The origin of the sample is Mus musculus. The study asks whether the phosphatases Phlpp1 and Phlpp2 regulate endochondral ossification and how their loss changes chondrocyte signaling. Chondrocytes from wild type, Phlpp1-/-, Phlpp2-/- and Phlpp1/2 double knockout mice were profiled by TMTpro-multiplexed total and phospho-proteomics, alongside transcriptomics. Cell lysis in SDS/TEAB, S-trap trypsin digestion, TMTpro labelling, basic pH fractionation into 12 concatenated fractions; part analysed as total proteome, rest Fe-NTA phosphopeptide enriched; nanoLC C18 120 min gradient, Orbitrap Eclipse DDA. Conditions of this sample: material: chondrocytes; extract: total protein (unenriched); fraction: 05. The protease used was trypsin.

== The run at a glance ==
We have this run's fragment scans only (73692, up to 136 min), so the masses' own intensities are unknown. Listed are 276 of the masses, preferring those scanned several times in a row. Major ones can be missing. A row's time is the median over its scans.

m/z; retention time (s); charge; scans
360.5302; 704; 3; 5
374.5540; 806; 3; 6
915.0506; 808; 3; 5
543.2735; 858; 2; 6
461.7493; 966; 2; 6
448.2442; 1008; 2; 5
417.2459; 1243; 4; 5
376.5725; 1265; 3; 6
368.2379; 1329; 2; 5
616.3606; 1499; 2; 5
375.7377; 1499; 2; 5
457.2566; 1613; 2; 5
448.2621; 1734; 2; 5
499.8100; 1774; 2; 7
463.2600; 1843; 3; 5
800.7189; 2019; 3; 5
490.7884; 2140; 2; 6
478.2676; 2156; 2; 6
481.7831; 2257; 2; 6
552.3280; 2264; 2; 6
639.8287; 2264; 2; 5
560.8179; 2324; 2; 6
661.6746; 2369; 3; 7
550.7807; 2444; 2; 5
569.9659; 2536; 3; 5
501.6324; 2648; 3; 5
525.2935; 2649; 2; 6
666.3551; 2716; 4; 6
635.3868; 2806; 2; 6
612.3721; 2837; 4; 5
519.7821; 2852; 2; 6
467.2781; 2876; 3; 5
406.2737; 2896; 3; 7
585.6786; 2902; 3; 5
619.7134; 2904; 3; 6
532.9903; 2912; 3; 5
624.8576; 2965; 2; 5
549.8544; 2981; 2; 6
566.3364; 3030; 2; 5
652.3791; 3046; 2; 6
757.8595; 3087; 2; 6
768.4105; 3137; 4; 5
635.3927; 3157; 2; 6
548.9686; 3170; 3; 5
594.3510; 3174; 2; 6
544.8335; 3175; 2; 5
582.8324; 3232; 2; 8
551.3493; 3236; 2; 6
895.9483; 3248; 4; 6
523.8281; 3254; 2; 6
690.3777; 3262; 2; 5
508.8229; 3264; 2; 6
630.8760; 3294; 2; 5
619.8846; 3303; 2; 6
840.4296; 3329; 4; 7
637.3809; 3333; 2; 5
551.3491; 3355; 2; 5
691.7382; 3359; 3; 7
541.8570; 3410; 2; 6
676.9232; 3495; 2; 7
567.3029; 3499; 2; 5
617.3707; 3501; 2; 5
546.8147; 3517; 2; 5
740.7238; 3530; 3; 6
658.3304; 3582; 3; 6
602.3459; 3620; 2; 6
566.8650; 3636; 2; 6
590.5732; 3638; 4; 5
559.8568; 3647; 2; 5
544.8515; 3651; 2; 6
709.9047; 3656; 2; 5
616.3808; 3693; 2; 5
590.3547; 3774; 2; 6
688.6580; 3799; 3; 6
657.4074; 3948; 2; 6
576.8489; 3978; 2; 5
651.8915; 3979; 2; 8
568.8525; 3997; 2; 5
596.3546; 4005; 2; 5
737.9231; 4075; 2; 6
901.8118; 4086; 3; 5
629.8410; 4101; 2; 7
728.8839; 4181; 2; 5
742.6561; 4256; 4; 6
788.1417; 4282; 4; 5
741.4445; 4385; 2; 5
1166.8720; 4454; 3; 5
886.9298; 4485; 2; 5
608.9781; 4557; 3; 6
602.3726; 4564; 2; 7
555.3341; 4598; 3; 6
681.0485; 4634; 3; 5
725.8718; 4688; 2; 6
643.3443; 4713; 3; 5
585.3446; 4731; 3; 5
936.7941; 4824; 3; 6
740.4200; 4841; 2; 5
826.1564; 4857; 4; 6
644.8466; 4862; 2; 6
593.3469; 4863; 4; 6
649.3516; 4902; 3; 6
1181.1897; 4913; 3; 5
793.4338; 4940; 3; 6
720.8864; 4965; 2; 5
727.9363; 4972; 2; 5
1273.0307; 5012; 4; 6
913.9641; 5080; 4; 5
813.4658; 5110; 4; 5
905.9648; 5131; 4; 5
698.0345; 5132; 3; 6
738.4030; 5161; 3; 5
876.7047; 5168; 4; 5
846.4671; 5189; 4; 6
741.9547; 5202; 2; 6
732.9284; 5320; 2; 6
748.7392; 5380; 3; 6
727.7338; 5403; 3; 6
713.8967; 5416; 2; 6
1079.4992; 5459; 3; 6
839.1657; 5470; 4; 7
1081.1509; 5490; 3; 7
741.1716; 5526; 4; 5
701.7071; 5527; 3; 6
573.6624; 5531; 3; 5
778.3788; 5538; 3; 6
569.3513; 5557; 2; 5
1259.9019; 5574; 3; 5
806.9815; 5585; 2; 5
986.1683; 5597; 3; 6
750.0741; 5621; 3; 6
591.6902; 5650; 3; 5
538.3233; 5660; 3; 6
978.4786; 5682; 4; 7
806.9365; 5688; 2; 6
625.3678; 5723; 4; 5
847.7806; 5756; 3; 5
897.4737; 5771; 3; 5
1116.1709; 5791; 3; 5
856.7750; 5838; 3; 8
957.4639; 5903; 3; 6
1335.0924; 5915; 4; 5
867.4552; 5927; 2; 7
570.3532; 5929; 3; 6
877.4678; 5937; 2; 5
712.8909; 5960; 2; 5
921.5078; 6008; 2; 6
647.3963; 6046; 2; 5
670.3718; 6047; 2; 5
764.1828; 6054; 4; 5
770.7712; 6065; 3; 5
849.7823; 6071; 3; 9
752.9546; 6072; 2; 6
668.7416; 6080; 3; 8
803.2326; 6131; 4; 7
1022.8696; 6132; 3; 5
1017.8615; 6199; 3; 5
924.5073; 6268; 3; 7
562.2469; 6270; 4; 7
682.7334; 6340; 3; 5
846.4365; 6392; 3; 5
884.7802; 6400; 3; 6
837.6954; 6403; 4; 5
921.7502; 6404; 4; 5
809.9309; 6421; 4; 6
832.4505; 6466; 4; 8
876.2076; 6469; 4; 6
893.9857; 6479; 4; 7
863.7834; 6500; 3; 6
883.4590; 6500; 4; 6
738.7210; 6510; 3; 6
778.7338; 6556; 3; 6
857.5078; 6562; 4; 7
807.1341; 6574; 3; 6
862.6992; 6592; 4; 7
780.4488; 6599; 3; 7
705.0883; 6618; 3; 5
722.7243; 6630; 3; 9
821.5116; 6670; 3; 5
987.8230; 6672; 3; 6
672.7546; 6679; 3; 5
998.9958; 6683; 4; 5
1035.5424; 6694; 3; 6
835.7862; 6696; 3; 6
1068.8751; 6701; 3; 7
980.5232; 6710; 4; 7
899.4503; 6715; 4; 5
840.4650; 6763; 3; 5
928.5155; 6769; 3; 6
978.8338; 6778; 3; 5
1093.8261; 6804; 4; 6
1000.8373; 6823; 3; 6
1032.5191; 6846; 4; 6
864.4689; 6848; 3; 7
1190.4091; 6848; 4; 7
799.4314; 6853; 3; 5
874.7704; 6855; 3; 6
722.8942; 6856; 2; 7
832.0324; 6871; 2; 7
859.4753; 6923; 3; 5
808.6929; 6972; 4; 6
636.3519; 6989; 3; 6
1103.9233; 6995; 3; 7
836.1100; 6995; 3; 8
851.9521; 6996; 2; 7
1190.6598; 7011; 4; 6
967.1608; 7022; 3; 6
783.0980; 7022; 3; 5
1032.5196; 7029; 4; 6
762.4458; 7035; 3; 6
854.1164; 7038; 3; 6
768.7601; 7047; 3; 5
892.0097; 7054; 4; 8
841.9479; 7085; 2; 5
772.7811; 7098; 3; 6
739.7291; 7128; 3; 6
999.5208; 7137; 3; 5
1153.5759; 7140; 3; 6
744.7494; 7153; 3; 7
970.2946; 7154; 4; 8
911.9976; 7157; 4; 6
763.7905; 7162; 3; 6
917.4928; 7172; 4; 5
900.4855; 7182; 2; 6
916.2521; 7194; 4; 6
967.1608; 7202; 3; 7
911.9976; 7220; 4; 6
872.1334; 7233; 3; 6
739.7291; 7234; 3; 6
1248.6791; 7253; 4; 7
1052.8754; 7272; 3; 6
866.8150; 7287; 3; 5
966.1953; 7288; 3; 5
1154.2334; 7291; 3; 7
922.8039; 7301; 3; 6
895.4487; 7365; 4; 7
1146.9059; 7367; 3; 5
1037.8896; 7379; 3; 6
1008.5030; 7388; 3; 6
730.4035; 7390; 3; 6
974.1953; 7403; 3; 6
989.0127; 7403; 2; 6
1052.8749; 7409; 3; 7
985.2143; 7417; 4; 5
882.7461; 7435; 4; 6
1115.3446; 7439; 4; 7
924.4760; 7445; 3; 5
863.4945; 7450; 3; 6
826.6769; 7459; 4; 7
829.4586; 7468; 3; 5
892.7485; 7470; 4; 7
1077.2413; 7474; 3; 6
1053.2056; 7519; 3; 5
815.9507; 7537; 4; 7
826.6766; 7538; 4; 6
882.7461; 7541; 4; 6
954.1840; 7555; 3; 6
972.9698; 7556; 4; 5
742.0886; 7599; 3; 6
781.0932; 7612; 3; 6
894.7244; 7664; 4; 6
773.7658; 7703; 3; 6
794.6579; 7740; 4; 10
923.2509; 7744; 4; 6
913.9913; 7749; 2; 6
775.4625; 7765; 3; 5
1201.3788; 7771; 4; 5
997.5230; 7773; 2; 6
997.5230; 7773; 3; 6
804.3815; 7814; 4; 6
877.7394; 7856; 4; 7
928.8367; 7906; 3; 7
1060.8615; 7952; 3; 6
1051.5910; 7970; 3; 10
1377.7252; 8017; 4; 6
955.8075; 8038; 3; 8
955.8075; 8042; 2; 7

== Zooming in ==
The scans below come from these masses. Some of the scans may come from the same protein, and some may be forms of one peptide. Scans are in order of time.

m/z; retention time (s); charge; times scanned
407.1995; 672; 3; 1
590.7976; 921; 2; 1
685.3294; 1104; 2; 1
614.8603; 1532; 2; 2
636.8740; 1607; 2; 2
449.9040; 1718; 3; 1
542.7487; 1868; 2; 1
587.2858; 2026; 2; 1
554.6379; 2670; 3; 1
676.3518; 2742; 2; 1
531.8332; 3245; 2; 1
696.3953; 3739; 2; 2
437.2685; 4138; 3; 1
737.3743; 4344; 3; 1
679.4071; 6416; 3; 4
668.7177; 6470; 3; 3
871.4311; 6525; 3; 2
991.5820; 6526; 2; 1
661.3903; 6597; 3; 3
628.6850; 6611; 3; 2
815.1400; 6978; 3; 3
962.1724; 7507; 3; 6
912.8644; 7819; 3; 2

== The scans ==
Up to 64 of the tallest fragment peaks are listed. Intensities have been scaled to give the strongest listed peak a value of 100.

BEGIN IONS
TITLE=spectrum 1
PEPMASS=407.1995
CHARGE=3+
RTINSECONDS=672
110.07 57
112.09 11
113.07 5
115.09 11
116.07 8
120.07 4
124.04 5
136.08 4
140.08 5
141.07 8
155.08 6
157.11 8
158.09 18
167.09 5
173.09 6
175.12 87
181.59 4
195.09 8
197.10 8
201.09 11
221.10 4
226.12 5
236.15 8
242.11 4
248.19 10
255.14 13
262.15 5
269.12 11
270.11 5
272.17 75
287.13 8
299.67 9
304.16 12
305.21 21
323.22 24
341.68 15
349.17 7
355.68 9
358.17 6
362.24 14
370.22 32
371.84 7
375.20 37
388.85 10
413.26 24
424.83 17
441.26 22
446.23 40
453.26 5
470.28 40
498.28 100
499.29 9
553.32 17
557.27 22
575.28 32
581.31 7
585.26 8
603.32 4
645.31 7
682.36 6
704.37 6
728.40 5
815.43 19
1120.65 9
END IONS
Marked peaks: 175.12 y1, 304.16 y2, 375.20 y3, 446.23 y4, 575.28 y5, 370.22 b4, 441.26 b5, 498.28 b6, 645.31 b7, 157.11 y1-H2O, 158.09 y1-NH3, 287.13 y2-NH3, 358.17 y3-NH3, 557.27 y5-H2O, 197.10 b2-NH3, 581.31 b7-CH4SO, 413.26 a5, 470.28 a6, 173.09 int(EA-CO), 201.09 int(EA), 112.09 imm(R-NH3)
Suggested sequence: RGVGAGM[Oxidation]EAAER (very strong)
From: Huntingtin-interacting protein 1 (Hip1, Q8VD75)

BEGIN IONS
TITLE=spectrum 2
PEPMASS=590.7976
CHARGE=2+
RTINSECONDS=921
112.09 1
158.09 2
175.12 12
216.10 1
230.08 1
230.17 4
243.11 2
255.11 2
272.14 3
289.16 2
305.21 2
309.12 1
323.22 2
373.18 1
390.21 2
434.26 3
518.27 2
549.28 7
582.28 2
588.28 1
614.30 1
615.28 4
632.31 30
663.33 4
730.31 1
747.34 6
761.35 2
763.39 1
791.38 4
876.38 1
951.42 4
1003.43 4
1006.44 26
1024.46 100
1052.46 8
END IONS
Marked peaks: 175.12 y1, 289.16 y2, 390.21 y3, 518.27 y4, 632.31 y5, 747.34 y6, 434.26 b1, 549.28 b2, 663.33 b3, 791.38 b4, 158.09 y1-NH3, 272.14 y2-NH3, 373.18 y3-NH3, 614.30 y5-H2O, 615.28 y5-NH3, 730.31 y6-NH3, 763.39 a4, 582.28 p-NH3++, 112.09 imm(R-NH3), 305.21 cleaved tag
Suggested sequence: [TMTpro]-EDNQTNR (very strong)
From: Guanine nucleotide-binding protein G(s) subunit alpha isoforms XLas (Gnas, Q6R0H7)

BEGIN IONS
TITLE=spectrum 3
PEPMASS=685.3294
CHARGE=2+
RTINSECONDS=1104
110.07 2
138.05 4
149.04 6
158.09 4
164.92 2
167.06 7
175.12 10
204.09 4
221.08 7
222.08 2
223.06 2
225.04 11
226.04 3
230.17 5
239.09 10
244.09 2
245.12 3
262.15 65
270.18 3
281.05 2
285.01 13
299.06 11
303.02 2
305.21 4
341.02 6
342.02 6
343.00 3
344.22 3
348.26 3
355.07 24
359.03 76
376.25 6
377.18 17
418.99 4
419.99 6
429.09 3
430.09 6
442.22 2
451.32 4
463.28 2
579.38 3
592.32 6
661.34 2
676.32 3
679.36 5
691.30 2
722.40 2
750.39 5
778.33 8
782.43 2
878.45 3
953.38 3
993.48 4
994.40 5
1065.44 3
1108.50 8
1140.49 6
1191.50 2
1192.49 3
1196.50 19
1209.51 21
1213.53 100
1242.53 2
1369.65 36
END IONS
Marked peaks: 175.12 y1, 262.15 y2, 377.18 y3, 691.30 y6, 778.33 y7, 994.40 y9, 376.25 b1, 463.28 b2, 592.32 b3, 679.36 b4, 750.39 b5, 878.45 b6, 993.48 b7, 1108.50 b8, 158.09 y1-NH3, 245.12 y2-NH3, 661.34 b4-H2O, 348.26 a1, 722.40 a5, 676.32 p-H2O++, 1369.65 p, 305.21 cleaved tag
Suggested sequence: [TMTpro]-ASESAQDDSR (very strong)
From: Centrosome-associated protein ALMS1 (Alms1, Q8K4E0)

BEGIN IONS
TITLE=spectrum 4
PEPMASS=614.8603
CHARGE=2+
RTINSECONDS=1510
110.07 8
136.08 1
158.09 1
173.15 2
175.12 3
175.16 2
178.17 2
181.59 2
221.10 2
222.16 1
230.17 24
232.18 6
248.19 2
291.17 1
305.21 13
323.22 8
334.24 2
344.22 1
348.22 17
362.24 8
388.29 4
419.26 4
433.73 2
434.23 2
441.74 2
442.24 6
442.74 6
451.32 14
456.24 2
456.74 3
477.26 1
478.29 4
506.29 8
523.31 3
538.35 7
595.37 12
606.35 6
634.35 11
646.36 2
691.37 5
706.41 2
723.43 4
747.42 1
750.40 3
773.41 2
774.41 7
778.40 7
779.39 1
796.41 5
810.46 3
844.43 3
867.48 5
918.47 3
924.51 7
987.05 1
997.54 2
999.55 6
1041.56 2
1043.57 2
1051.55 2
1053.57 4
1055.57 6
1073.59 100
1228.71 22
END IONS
Marked peaks: 451.32 y1, 538.35 y2, 595.37 y3, 723.43 y4, 810.46 y5, 867.48 y6, 362.24 b1, 419.26 b2, 506.29 b3, 634.35 b4, 691.37 b5, 778.40 b6, 706.41 y4-NH3, 334.24 a1, 478.29 a3, 750.40 a6, 606.35 p-NH3++, 1228.71 p, 305.21 cleaved tag
Suggested sequence: [TMTpro]-GGSQGSK[TMTpro] (very strong)
From: 7SK snRNA methylphosphate capping enzyme (Mepce, Q8K3A9)

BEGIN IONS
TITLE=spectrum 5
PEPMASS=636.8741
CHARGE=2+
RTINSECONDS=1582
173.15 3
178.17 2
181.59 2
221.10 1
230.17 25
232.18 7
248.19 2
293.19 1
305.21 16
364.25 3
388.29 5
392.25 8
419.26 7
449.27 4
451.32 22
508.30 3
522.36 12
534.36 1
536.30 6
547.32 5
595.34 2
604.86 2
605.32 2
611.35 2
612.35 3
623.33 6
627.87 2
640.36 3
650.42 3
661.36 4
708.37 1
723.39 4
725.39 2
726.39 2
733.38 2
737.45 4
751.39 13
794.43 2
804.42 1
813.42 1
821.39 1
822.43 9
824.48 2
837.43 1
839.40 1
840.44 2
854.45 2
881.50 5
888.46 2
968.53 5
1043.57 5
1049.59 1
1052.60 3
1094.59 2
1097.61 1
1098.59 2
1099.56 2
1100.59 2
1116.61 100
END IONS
Marked peaks: 451.32 y1, 522.36 y2, 650.42 y3, 737.45 y4, 824.48 y5, 881.50 y6, 392.25 b1, 449.27 b2, 536.30 b3, 623.33 b4, 751.39 b5, 822.43 b6, 605.32 b4-H2O, 733.38 b5-H2O, 804.42 b6-H2O, 364.25 a1, 508.30 a3, 595.34 a4, 723.39 a5, 794.43 a6, 627.87 p-H2O++, 305.21 cleaved tag
Suggested sequence: [TMTpro]-SGSSQAK[TMTpro] (very strong)
From: Nuclear pore complex protein Nup214 (Nup214, Q80U93) (or a close relative)

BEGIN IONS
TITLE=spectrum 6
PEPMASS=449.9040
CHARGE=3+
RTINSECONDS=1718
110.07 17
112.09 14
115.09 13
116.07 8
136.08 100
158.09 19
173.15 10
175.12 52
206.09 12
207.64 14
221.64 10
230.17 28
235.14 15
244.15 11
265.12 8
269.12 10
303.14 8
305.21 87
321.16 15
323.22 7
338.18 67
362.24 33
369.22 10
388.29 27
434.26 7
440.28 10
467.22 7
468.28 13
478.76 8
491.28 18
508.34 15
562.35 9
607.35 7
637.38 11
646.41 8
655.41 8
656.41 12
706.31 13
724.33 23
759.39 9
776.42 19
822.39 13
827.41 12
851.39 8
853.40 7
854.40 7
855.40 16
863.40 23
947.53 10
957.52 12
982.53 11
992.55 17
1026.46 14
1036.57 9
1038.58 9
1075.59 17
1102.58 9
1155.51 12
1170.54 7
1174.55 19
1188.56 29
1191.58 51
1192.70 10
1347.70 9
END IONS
Marked peaks: 175.12 y1, 338.18 y2, 467.22 y3, 724.33 y5, 468.28 b1, 158.09 y1-NH3, 321.16 y2-NH3, 706.31 y5-H2O, 863.40 y6-NH3, 607.35 b2-NH3, 440.28 a1, 1347.70 p, 112.09 imm(R-NH3), 136.08 imm(Y), 305.21 cleaved tag
Suggested sequence: [TMTpro]-YREQEYR (very strong)
From: Peptidyl-prolyl cis-trans isomerase G (Ppig, A2AR02)

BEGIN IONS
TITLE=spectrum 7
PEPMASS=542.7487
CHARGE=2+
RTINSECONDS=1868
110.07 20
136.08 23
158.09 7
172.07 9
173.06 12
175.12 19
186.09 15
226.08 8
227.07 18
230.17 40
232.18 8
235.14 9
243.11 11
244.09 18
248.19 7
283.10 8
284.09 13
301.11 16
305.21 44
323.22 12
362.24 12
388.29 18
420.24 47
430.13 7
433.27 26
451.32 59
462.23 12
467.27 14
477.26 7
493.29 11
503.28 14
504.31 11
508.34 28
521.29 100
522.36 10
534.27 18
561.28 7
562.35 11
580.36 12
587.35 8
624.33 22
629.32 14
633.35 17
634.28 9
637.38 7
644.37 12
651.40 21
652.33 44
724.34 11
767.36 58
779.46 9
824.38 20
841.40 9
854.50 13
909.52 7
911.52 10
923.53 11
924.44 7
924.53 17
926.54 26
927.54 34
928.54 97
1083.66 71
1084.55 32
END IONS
Marked peaks: 420.24 b1, 521.29 b2, 652.33 b3, 767.36 b4, 824.38 b5, 243.11 y2-H2O, 244.09 y2-NH3, 301.11 y3-NH3, 503.28 b2-H2O, 493.29 a2, 624.33 a3, 305.21 cleaved tag
Suggested sequence: [TMTpro]-DTMDGQN (strong)
From: Alpha-catulin (Ctnnal1, O88327)

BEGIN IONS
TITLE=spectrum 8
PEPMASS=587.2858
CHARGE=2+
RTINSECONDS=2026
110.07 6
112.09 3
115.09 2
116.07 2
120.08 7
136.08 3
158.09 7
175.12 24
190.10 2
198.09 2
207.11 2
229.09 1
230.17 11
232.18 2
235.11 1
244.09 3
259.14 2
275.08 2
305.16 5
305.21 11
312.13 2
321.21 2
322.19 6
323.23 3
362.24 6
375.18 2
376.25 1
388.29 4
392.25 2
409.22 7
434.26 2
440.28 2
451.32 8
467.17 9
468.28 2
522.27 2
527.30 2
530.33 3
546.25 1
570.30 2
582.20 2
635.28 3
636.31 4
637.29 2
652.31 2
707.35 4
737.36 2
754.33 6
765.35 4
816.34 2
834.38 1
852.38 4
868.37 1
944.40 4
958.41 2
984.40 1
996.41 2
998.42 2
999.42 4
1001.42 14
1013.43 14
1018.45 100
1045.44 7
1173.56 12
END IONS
Marked peaks: 175.12 y1, 322.19 y2, 409.22 y3, 652.31 y5, 362.24 b1, 522.27 b2, 636.31 b3, 765.35 b4, 852.38 b5, 158.09 y1-NH3, 305.16 y2-NH3, 635.28 y5-NH3, 834.38 b5-H2O, 737.36 a4, 1173.56 p, 112.09 imm(R-NH3), 120.08 imm(F), 305.21 cleaved tag
Suggested sequence: [TMTpro]-GC[Carbamidomethyl]NESFR (very strong)
From: Partitioning defective 3 homolog (Pard3, Q99NH2) (or a close relative)

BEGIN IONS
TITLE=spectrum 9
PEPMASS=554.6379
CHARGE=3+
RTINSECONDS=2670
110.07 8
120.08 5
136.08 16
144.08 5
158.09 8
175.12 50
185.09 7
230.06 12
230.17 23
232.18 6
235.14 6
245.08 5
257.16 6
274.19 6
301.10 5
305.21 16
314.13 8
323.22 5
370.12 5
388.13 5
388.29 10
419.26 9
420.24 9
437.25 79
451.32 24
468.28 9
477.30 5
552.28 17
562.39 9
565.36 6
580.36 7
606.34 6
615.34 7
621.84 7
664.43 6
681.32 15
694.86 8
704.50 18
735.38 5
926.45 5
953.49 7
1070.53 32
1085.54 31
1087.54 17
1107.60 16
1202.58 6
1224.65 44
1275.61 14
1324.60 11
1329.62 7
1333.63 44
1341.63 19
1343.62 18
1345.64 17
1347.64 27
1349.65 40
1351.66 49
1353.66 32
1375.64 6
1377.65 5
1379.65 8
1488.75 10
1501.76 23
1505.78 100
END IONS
Marked peaks: 175.12 y1, 274.19 y2, 437.25 y3, 552.28 y4, 681.32 y5, 621.84 y7++, 420.24 b1, 694.86 b6++, 158.09 y1-NH3, 257.16 y2-NH3, 1224.65 y7-H2O, 136.08 imm(Y), 305.21 cleaved tag
Suggested sequence: [TMTpro]-DK[TMTpro]EEDYVR (very strong)
From: Ribonuclease H2 subunit B (Rnaseh2b, Q80ZV0)

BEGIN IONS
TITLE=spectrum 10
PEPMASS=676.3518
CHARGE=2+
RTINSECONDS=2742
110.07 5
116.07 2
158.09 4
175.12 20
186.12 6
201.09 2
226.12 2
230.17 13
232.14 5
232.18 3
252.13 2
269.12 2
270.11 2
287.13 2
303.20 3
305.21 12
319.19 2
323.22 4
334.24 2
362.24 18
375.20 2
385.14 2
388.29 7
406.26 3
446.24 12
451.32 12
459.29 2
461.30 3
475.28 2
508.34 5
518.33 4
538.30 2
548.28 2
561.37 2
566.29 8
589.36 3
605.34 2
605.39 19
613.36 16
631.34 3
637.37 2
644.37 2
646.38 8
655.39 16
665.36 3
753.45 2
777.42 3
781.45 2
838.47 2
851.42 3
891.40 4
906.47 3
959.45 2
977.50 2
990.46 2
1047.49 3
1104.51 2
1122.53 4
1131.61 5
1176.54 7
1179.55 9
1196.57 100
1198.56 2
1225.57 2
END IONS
Compared with scan 1, this peptide measures about 132.11 Da heavier. The peaks in common include scan 1's y1, y3 and y4. Moved by the same mass: scan 1's b7 to 777.42 (b6 here).
Marked peaks: 175.12 y1, 375.20 y3, 446.24 y4, 891.40 y9, 990.46 y10, 362.24 b1, 461.30 b2, 518.33 b3, 589.36 b4, 646.38 b5, 777.42 b6, 906.47 b7, 977.50 b8, 158.09 y1-NH3, 287.13 y2-NH3, 334.24 a1, 561.37 a4, 305.21 cleaved tag
Suggested sequence: [TMTpro]-GVGAGMEAAER (very strong)
From: Huntingtin-interacting protein 1 (Hip1, Q8VD75)

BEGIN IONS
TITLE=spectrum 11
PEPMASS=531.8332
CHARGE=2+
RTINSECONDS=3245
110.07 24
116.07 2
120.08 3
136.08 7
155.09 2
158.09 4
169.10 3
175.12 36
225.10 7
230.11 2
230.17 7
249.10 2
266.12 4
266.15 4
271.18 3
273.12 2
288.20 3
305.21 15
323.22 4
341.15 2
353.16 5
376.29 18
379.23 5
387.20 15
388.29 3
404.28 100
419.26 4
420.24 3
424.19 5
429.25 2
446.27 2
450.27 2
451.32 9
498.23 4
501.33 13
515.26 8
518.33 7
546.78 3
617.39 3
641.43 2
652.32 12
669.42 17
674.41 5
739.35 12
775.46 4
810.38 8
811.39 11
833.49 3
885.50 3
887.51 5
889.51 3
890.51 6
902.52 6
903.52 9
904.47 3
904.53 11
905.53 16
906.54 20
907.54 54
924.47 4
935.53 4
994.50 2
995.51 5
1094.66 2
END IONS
Marked peaks: 175.12 y1, 288.20 y2, 446.27 y4, 419.26 b2, 518.33 b3, 617.39 b4, 674.41 b5, 775.46 b6, 158.09 y1-NH3, 271.18 y2-NH3, 429.25 y4-NH3, 305.21 cleaved tag
Suggested sequence: [TMTpro]-GGVVGTLR (strong)
From: Protein HGH1 homolog (Hgh1, Q8C3I8)
Another precursor seems to contribute: [TMTpro]-VPPALASHQPDR/3 at m/z 531.30, with 387.20 y3, 501.33 b2, 515.26 y4, 652.32 y5, 669.42 b4, 739.35 y6, 810.38 y7, 994.50 y9

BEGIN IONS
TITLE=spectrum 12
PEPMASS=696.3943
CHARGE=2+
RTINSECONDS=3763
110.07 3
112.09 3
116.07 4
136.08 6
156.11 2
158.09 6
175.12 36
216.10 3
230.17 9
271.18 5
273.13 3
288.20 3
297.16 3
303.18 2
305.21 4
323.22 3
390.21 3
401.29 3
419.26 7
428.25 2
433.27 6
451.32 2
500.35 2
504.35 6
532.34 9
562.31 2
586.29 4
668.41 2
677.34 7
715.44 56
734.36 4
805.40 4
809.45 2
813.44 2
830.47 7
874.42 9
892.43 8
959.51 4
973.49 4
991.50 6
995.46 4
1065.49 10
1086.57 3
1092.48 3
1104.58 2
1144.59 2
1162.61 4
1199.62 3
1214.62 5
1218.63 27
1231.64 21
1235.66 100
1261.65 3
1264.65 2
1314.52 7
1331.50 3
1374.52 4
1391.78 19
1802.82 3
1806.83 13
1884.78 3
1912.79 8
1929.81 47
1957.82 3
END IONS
Marked peaks: 175.12 y1, 288.20 y2, 401.29 y3, 500.35 y4, 715.44 y7, 830.47 y8, 959.51 y9, 433.27 b1, 562.31 b2, 677.34 b3, 734.36 b4, 805.40 b5, 892.43 b6, 991.50 b7, 1104.58 b8, 158.09 y1-NH3, 271.18 y2-NH3, 813.44 y8-NH3, 874.42 b6-H2O, 973.49 b7-H2O, 1086.57 b8-H2O, 1391.78 p, 216.10 int(GAS), 112.09 imm(R-NH3), 305.21 cleaved tag
Suggested sequence: [TMTpro]-QEN[Deamidated]GASVILR (very strong)
From: Elongation factor 1-delta (Eef1d, P57776)

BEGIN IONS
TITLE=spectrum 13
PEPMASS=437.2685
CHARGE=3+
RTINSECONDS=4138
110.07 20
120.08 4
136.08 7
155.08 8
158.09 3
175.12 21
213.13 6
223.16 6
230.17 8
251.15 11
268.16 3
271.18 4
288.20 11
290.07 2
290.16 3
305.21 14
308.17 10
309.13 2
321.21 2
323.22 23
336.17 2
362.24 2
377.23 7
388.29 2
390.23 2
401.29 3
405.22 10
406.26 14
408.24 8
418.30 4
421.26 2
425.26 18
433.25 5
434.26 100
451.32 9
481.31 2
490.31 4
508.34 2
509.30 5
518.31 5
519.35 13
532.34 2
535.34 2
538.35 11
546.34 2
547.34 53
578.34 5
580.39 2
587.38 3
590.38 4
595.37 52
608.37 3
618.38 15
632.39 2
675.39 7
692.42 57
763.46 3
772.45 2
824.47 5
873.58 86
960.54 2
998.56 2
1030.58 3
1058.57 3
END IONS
Marked peaks: 175.12 y1, 288.20 y2, 425.26 y3, 213.13 y3++, 538.35 y4, 595.37 y5, 692.42 y6, 763.46 y7, 434.26 b1, 547.34 b2, 618.38 b3, 772.45 b5, 158.09 y1-NH3, 271.18 y2-NH3, 408.24 y3-NH3, 578.34 y5-NH3, 675.39 y6-NH3, 406.26 a1, 519.35 a2, 590.38 a3, 155.08 int(PG), 223.16 int(LH-CO), 251.15 int(LH), 308.17 int(GLH), 405.22 int(PGLH), 421.26 int(GLHL), 518.31 int(PGLHL), 110.07 imm(H), 305.21 cleaved tag
Suggested sequence: [TMTpro]-ELAPGLHLR (very strong)
From: Tubulointerstitial nephritis antigen-like (Tinagl1, Q99JR5)

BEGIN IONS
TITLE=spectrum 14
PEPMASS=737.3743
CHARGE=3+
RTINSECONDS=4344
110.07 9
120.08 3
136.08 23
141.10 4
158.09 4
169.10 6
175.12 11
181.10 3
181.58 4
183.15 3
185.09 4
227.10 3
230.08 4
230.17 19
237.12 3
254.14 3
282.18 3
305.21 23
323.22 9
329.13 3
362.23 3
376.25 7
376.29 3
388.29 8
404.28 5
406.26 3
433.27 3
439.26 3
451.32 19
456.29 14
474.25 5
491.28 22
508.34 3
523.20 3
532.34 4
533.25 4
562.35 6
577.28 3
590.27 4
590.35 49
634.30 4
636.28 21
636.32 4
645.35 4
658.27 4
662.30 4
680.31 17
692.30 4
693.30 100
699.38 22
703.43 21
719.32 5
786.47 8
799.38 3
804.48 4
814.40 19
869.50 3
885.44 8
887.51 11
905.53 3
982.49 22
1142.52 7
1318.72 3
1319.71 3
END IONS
Marked peaks: 175.12 y1, 456.29 y4, 699.38 y6, 814.40 y7, 885.44 y8, 982.49 y9, 1142.52 y10, 362.23 b1, 491.28 b2, 590.35 b3, 703.43 b4, 804.48 b5, 905.53 b6, 158.09 y1-NH3, 439.26 y4-NH3, 786.47 b5-H2O, 887.51 b6-H2O, 562.35 a3, 141.10 int(PA-CO), 169.10 int(PA), 227.10 int(EP), 230.08 int(N[Deamidated]N), 329.13 int(C[Carbamidomethyl]PA), 136.08 imm(Y), 305.21 cleaved tag
Suggested sequence: [TMTpro]-GEVITTYC[Carbamidomethyl]PAN[Deamidated]NEPIAR (very strong)
From: Alpha-aminoadipic semialdehyde dehydrogenase (Aldh7a1, Q9DBF1)

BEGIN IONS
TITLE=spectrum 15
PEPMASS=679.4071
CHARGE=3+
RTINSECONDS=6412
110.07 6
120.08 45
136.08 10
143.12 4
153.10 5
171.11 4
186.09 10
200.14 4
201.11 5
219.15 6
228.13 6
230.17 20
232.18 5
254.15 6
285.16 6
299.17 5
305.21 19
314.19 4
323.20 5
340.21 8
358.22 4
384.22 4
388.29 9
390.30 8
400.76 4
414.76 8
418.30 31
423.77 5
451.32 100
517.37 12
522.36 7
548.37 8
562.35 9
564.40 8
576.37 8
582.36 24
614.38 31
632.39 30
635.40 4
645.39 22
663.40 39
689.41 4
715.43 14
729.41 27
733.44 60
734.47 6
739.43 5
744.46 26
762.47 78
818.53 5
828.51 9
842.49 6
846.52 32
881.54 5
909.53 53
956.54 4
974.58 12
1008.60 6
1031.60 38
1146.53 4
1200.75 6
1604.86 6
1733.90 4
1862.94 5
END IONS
Marked peaks: 451.32 y1, 582.36 y2, 340.21 y3++, 418.30 b1, 517.37 b2, 632.39 b3, 733.44 b4, 846.52 b5, 974.58 b6, 1031.60 b7, 614.38 b3-H2O, 715.43 b4-H2O, 828.51 b5-H2O, 390.30 a1, 818.53 a5, 143.12 int(GL-CO), 171.11 int(GL), 186.09 int(QG), 200.14 int(LN-CO), 228.13 int(LN), 285.16 int(GLN), 299.17 int(IQG), 384.22 int(GLNV), 305.21 cleaved tag
Suggested sequence: [TMTpro]-IVDTIQGLNVPMK[TMTpro] (very strong)
From: Nuclear pore complex protein Nup214 (Nup214, Q80U93)

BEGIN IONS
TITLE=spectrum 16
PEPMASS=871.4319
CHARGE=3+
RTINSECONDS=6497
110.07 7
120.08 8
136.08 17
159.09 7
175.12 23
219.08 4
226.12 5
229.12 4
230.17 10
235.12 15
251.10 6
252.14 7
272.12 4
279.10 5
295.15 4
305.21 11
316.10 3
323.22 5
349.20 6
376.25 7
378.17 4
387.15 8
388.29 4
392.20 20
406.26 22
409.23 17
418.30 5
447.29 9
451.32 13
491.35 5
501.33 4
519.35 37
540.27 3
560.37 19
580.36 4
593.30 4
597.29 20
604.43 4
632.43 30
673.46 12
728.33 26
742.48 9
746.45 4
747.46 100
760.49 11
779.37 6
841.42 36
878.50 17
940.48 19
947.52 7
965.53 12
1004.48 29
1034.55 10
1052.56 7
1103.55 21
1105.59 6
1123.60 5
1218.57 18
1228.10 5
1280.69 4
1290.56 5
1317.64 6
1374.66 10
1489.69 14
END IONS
Marked peaks: 175.12 y1, 409.23 y3, 540.27 y4, 597.29 y5, 728.33 y6, 841.42 y7, 940.48 y8, 1103.55 y9, 1218.57 y10, 1317.64 y11, 1374.66 y12, 1489.69 y13, 406.26 b1, 519.35 b2, 632.43 b3, 747.46 b4, 878.50 b5, 965.53 b6, 1052.56 b7, 1123.60 b8, 295.15 y2-NH3, 392.20 y3-NH3, 501.33 b2-H2O, 947.52 b6-H2O, 1034.55 b7-H2O, 1105.59 b8-H2O, 491.35 a2, 604.43 a3, 219.08 int(MS), 229.12 int(ID), 235.12 int(PH), 251.10 int(DY-CO), 272.12 int(N[Deamidated]GV), 279.10 int(DY), 378.17 int(VDY), 387.15 int(N[Deamidated]GVD), 110.07 imm(H), 136.08 imm(Y), 305.21 cleaved tag
Suggested sequence: [TMTpro]-TIIDMSSAN[Deamidated]GVDYVIMGMPHR (very strong)
From: 2-oxoglutarate dehydrogenase complex component E1 (Ogdh, Q60597)

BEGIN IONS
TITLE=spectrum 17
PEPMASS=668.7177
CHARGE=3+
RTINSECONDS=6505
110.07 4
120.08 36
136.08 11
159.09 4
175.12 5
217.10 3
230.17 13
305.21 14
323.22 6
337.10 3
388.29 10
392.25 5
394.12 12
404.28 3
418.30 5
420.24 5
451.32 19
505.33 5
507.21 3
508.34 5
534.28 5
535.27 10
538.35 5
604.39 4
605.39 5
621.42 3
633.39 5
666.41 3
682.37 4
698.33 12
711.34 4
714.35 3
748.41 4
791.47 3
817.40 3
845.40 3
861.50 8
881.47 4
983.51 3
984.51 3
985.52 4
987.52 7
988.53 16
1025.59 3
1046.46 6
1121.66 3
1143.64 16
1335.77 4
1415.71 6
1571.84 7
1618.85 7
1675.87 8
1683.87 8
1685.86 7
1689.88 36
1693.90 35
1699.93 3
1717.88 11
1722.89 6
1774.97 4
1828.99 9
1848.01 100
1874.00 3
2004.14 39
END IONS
Marked peaks: 451.32 y1, 538.35 y2, 666.41 y4, 1121.66 y8, 392.25 b1, 505.33 b2, 633.39 b3, 605.39 a3, 2004.14 p, 159.09 imm(W), 305.21 cleaved tag
Suggested sequence: [TMTpro]-SIQLDGLVWGASK[TMTpro], carrying a sodium ion in place of a proton (+21.982 Da) at an undetermined site (weak)
From: Elongation factor 1-delta (Eef1d, P57776), if the peptide is right

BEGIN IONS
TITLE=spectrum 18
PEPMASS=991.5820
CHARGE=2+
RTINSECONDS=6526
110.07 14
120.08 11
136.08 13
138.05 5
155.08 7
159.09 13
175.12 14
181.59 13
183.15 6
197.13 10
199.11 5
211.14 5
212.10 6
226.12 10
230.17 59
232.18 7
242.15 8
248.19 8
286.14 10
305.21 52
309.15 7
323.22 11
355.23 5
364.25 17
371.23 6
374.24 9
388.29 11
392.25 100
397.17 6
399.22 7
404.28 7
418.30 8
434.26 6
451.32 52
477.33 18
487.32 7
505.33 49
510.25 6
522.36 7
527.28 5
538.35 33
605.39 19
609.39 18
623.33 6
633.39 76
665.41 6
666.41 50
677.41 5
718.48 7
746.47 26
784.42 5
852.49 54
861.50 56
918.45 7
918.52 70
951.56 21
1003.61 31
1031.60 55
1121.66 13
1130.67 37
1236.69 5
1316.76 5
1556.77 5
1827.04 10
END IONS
Marked peaks: 451.32 y1, 538.35 y2, 609.39 y3, 666.41 y4, 852.49 y5, 951.56 y6, 1121.66 y8, 1236.69 y9, 392.25 b1, 505.33 b2, 633.39 b3, 746.47 b4, 861.50 b5, 918.52 b6, 1031.60 b7, 1130.67 b8, 1316.76 b9, 487.32 b2-H2O, 364.25 a1, 477.33 a2, 605.39 a3, 718.48 a4, 1003.61 a7, 242.15 int(IQ), 286.14 int(LDG), 355.23 int(IQL), 399.22 int(LDGL), 159.09 imm(W), 305.21 cleaved tag
Suggested sequence: [TMTpro]-SIQLDGLVWGASK[TMTpro] (very strong)
From: Elongation factor 1-delta (Eef1d, P57776)

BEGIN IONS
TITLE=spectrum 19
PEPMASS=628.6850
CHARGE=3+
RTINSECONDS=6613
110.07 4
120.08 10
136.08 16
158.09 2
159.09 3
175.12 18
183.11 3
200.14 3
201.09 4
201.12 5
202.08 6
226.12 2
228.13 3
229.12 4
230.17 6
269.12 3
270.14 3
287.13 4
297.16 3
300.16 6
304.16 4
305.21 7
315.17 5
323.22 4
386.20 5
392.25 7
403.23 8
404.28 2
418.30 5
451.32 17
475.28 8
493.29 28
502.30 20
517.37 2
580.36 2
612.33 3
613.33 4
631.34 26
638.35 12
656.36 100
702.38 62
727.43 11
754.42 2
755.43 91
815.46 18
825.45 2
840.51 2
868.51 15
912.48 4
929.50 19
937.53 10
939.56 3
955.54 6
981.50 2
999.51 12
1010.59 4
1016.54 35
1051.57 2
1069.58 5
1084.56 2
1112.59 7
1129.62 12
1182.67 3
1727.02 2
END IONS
Marked peaks: 175.12 y1, 304.16 y2, 403.23 y3, 502.30 y4, 631.34 y5, 702.38 y6, 815.46 y7, 929.50 y8, 1016.54 y9, 1129.62 y10, 392.25 b1, 493.29 b2, 656.36 b3, 755.43 b4, 868.51 b5, 955.54 b6, 1069.58 b7, 1182.67 b8, 158.09 y1-NH3, 287.13 y2-NH3, 386.20 y3-NH3, 613.33 y5-H2O, 912.48 y8-NH3, 999.51 y9-NH3, 1112.59 y10-NH3, 475.28 b2-H2O, 638.35 b3-H2O, 937.53 b6-H2O, 1051.57 b7-H2O, 727.43 a4, 840.51 a5, 183.11 int(LS-H2O), 200.14 int(NL-CO), 201.09 int(AE), 201.12 int(LS), 202.08 int(SN), 228.13 int(NL), 229.12 int(EV), 297.16 int(LSN-H2O), 300.16 int(AEV), 315.17 int(LSN), 136.08 imm(Y), 305.21 cleaved tag
Suggested sequence: [TMTpro]-STYVLSNLAEVVER (very strong)
From: F-box only protein 22 (Fbxo22, Q78JE5)

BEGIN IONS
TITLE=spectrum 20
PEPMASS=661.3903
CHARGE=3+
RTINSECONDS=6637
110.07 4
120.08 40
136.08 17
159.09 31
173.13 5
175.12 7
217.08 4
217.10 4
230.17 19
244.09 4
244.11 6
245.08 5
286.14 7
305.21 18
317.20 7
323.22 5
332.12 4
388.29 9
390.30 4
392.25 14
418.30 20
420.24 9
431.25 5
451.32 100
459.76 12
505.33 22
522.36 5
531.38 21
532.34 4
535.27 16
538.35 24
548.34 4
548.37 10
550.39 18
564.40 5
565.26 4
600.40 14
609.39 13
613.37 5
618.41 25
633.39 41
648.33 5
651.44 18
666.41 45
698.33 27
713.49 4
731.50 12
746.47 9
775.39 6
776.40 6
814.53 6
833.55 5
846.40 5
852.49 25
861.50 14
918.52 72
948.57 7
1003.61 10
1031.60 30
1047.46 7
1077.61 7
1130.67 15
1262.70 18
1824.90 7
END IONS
The same neutral mass as scan 18, at another charge, but 2 min later. The peaks in common include that scan's b6, b7, b8, y1, y2, y3, y4 and y5.
Marked peaks: 451.32 y1, 538.35 y2, 609.39 y3, 666.41 y4, 852.49 y5, 392.25 b1, 505.33 b2, 633.39 b3, 746.47 b4, 861.50 b5, 918.52 b6, 1031.60 b7, 1130.67 b8, 1003.61 a7, 244.11 int(WG), 286.14 int(LDG), 159.09 imm(W), 305.21 cleaved tag
Suggested sequence: [TMTpro]-SIQLDGLVWGASK[TMTpro] (very strong)
From: Elongation factor 1-delta (Eef1d, P57776)

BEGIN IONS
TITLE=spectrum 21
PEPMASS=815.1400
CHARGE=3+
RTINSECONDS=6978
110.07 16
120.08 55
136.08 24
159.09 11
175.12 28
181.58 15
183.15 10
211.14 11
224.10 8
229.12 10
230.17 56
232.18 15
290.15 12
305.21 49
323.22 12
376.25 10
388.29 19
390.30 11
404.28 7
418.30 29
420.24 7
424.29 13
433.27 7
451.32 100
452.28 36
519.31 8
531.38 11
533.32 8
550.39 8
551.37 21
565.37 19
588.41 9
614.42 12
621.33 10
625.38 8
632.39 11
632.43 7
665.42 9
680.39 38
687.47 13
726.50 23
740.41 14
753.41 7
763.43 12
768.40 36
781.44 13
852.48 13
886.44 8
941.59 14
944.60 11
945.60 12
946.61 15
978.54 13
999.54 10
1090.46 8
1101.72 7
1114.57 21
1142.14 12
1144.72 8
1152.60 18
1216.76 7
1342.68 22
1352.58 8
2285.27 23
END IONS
Marked peaks: 451.32 y1, 1101.72 y4, 551.37 y4++, 1216.76 y5, 665.42 y6++, 452.28 b1, 565.37 b2, 680.39 b3, 781.44 b4, 852.48 b5, 999.54 b6, 1114.57 b7, 1342.68 b9, 763.43 b4-H2O, 424.29 a1, 120.08 imm(F), 305.21 cleaved tag
Suggested sequence: [TMTpro]-FLDTAFDLDAFK[TMTpro]K[TMTpro] (very strong)
From: 2-oxoglutarate dehydrogenase complex component E1 (Ogdh, Q60597)
Another precursor seems to contribute: [TMTpro]-QMGFPLIYVEAEQVEDDR/3 at m/z 815.08, with 175.12 y1, 290.15 y2, 621.33 b3, 768.40 b4, 978.54 b6, 1090.46 y9

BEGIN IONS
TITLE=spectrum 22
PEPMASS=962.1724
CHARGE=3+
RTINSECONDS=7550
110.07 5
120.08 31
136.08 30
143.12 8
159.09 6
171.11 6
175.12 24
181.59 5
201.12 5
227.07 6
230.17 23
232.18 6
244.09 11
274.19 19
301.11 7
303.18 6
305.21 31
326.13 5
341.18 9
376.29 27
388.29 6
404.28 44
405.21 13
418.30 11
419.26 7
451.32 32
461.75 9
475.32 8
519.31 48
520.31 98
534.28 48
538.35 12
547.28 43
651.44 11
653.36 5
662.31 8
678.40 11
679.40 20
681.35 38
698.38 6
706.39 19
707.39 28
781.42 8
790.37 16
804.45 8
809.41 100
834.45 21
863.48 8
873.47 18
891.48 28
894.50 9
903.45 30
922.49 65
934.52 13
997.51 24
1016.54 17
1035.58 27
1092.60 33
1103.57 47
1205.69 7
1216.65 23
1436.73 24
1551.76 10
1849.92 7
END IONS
Marked peaks: 175.12 y1, 274.19 y2, 547.28 y5, 662.31 y6, 790.37 y7, 903.45 y8, 1016.54 y9, 1103.57 y10, 1216.65 y11, 1436.73 y13, 1551.76 y14, 1849.92 y17, 419.26 b1, 534.28 b2, 681.35 b3, 809.41 b4, 922.49 b5, 1035.58 b6, 1092.60 b7, 1205.69 b8, 653.36 a3, 781.42 a4, 894.50 a5, 143.12 int(IG-CO), 171.11 int(IG), 201.12 int(LS), 244.09 int(QD), 301.11 int(QDG), 120.08 imm(F), 136.08 imm(Y), 305.21 cleaved tag
Suggested sequence: [TMTpro]-NDFQLIGIQDGYLSLLQDSGEVR (very strong)
From: Eukaryotic translation initiation factor 5A-1 (Eif5a, P63242)

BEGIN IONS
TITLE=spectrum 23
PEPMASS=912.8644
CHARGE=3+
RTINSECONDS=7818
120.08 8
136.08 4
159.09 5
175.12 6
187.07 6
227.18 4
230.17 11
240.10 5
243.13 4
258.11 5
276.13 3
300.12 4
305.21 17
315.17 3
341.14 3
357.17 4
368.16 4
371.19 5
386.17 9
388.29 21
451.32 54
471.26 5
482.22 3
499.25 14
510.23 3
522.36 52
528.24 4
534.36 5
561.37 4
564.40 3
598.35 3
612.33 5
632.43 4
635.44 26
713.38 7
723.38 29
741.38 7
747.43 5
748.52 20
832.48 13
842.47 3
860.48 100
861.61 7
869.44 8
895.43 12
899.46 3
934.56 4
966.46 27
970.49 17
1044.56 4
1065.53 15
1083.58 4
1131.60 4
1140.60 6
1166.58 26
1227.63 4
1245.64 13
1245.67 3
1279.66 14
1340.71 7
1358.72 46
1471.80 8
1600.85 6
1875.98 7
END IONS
Marked peaks: 451.32 y1, 522.36 y2, 635.44 y3, 748.52 y4, 861.61 y5, 300.12 b3, 860.48 b5, 1044.56 b7, 1131.60 b8, 1245.64 b9, 1358.72 b10, 1471.80 b11, 1600.85 b12, 1875.98 b14, 842.47 b5-H2O, 1227.63 b9-H2O, 1340.71 b10-H2O, 832.48 a5, 187.07 int(GE), 227.18 int(LL), 240.10 int(EQ-H2O), 243.13 int(LE), 258.11 int(EQ), 276.13 int(QF), 315.17 int(SNL), 371.19 int(LEQ), 386.17 int(PSSN), 499.25 int(PSSNL), 561.37 int(QK[TMTpro]), 612.33 int(PSSNLL), 747.43 int(GEQK[TMTpro]), 120.08 imm(F), 305.21 cleaved tag
Suggested sequence: [Acetyl]-AGEQK[TMTpro]PSSNLLEQFILLAK[TMTpro] (very strong)
From: COP9 signalosome complex subunit 7b (Cops7b, Q8BV13)
Another precursor seems to contribute: [TMTpro]-GYTSWAIGLSVADLAESIM[Oxidation]K[TMTpro]/3 at m/z 912.83, with 598.35 y2, 713.38 b4, 899.46 b5, 970.49 b6, 1083.58 b7, 1140.60 b8

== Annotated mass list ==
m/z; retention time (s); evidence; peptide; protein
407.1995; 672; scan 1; RGVGAGM[Oxidation]EAAER; Hip1
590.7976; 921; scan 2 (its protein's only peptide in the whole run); [TMTpro]-EDNQTNR; Gnas (rests on one peptide)
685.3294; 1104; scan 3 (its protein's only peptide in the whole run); [TMTpro]-ASESAQDDSR; Alms1 (rests on one peptide)
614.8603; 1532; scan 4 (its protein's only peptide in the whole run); [TMTpro]-GGSQGSK[TMTpro]; Mepce (rests on one peptide)
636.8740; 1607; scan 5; [TMTpro]-SGSSQAK[TMTpro]; Nup214 (or a close relative)
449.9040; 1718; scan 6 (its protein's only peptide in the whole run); [TMTpro]-YREQEYR; Ppig (rests on one peptide)
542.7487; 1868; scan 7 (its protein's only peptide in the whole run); [TMTpro]-DTMDGQN; Ctnnal1 (rests on one peptide)
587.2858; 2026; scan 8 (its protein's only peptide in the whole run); [TMTpro]-GC[Carbamidomethyl]NESFR; Pard3 (or a close relative) (rests on one peptide)
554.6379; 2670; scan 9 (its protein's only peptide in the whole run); [TMTpro]-DK[TMTpro]EEDYVR; Rnaseh2b (rests on one peptide)
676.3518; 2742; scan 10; [TMTpro]-GVGAGMEAAER; Hip1
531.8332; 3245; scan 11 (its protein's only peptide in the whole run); [TMTpro]-GGVVGTLR; Hgh1 (rests on one peptide)
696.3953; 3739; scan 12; [TMTpro]-QEN[Deamidated]GASVILR; Eef1d
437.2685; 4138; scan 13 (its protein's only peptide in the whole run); [TMTpro]-ELAPGLHLR; Tinagl1 (rests on one peptide)
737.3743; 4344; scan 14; [TMTpro]-GEVITTYC[Carbamidomethyl]PAN[Deamidated]NEPIAR; Aldh7a1
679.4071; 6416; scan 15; [TMTpro]-IVDTIQGLNVPMK[TMTpro]; Nup214
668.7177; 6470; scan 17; [TMTpro]-SIQLDGLVWGASK[TMTpro] plus a sodium ion in place of a proton (+21.982 Da), site not determined (only a guess); Eef1d, if the peptide is right
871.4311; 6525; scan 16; [TMTpro]-TIIDMSSAN[Deamidated]GVDYVIMGMPHR; Ogdh
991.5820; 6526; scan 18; [TMTpro]-SIQLDGLVWGASK[TMTpro]; Eef1d
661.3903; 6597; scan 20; [TMTpro]-SIQLDGLVWGASK[TMTpro]; Eef1d
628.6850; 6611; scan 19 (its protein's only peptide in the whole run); [TMTpro]-STYVLSNLAEVVER; Fbxo22 (rests on one peptide)
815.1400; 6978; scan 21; [TMTpro]-FLDTAFDLDAFK[TMTpro]K[TMTpro]; Ogdh
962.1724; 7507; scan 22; [TMTpro]-NDFQLIGIQDGYLSLLQDSGEVR; Eif5a
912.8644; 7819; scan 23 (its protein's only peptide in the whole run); [Acetyl]-AGEQK[TMTpro]PSSNLLEQFILLAK[TMTpro]; Cops7b (rests on one peptide)

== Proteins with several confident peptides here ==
- Scans 1 and 10: 2 peptides of Huntingtin-interacting protein 1 (Hip1, Q8VD75). These scans cover residues 22-33 of its 1029 residues.
- Scans 5 and 15: 2 peptides of Nuclear pore complex protein Nup214 (Nup214, Q80U93). These scans cover residues 80-92 and 670-676 of its 2085 residues. 1 of the peptides could also come from a close relative.
- Scans 12, 18 and 20: 2 peptides of Elongation factor 1-delta (Eef1d, P57776). These scans cover residues 39-48 and 220-232 of its 281 residues. Scan 17 may belong here too.
- Scans 16 and 21: 2 peptides of 2-oxoglutarate dehydrogenase complex component E1 (Ogdh, Q60597). These scans cover residues 292-312 and 1009-1021 of its 1023 residues.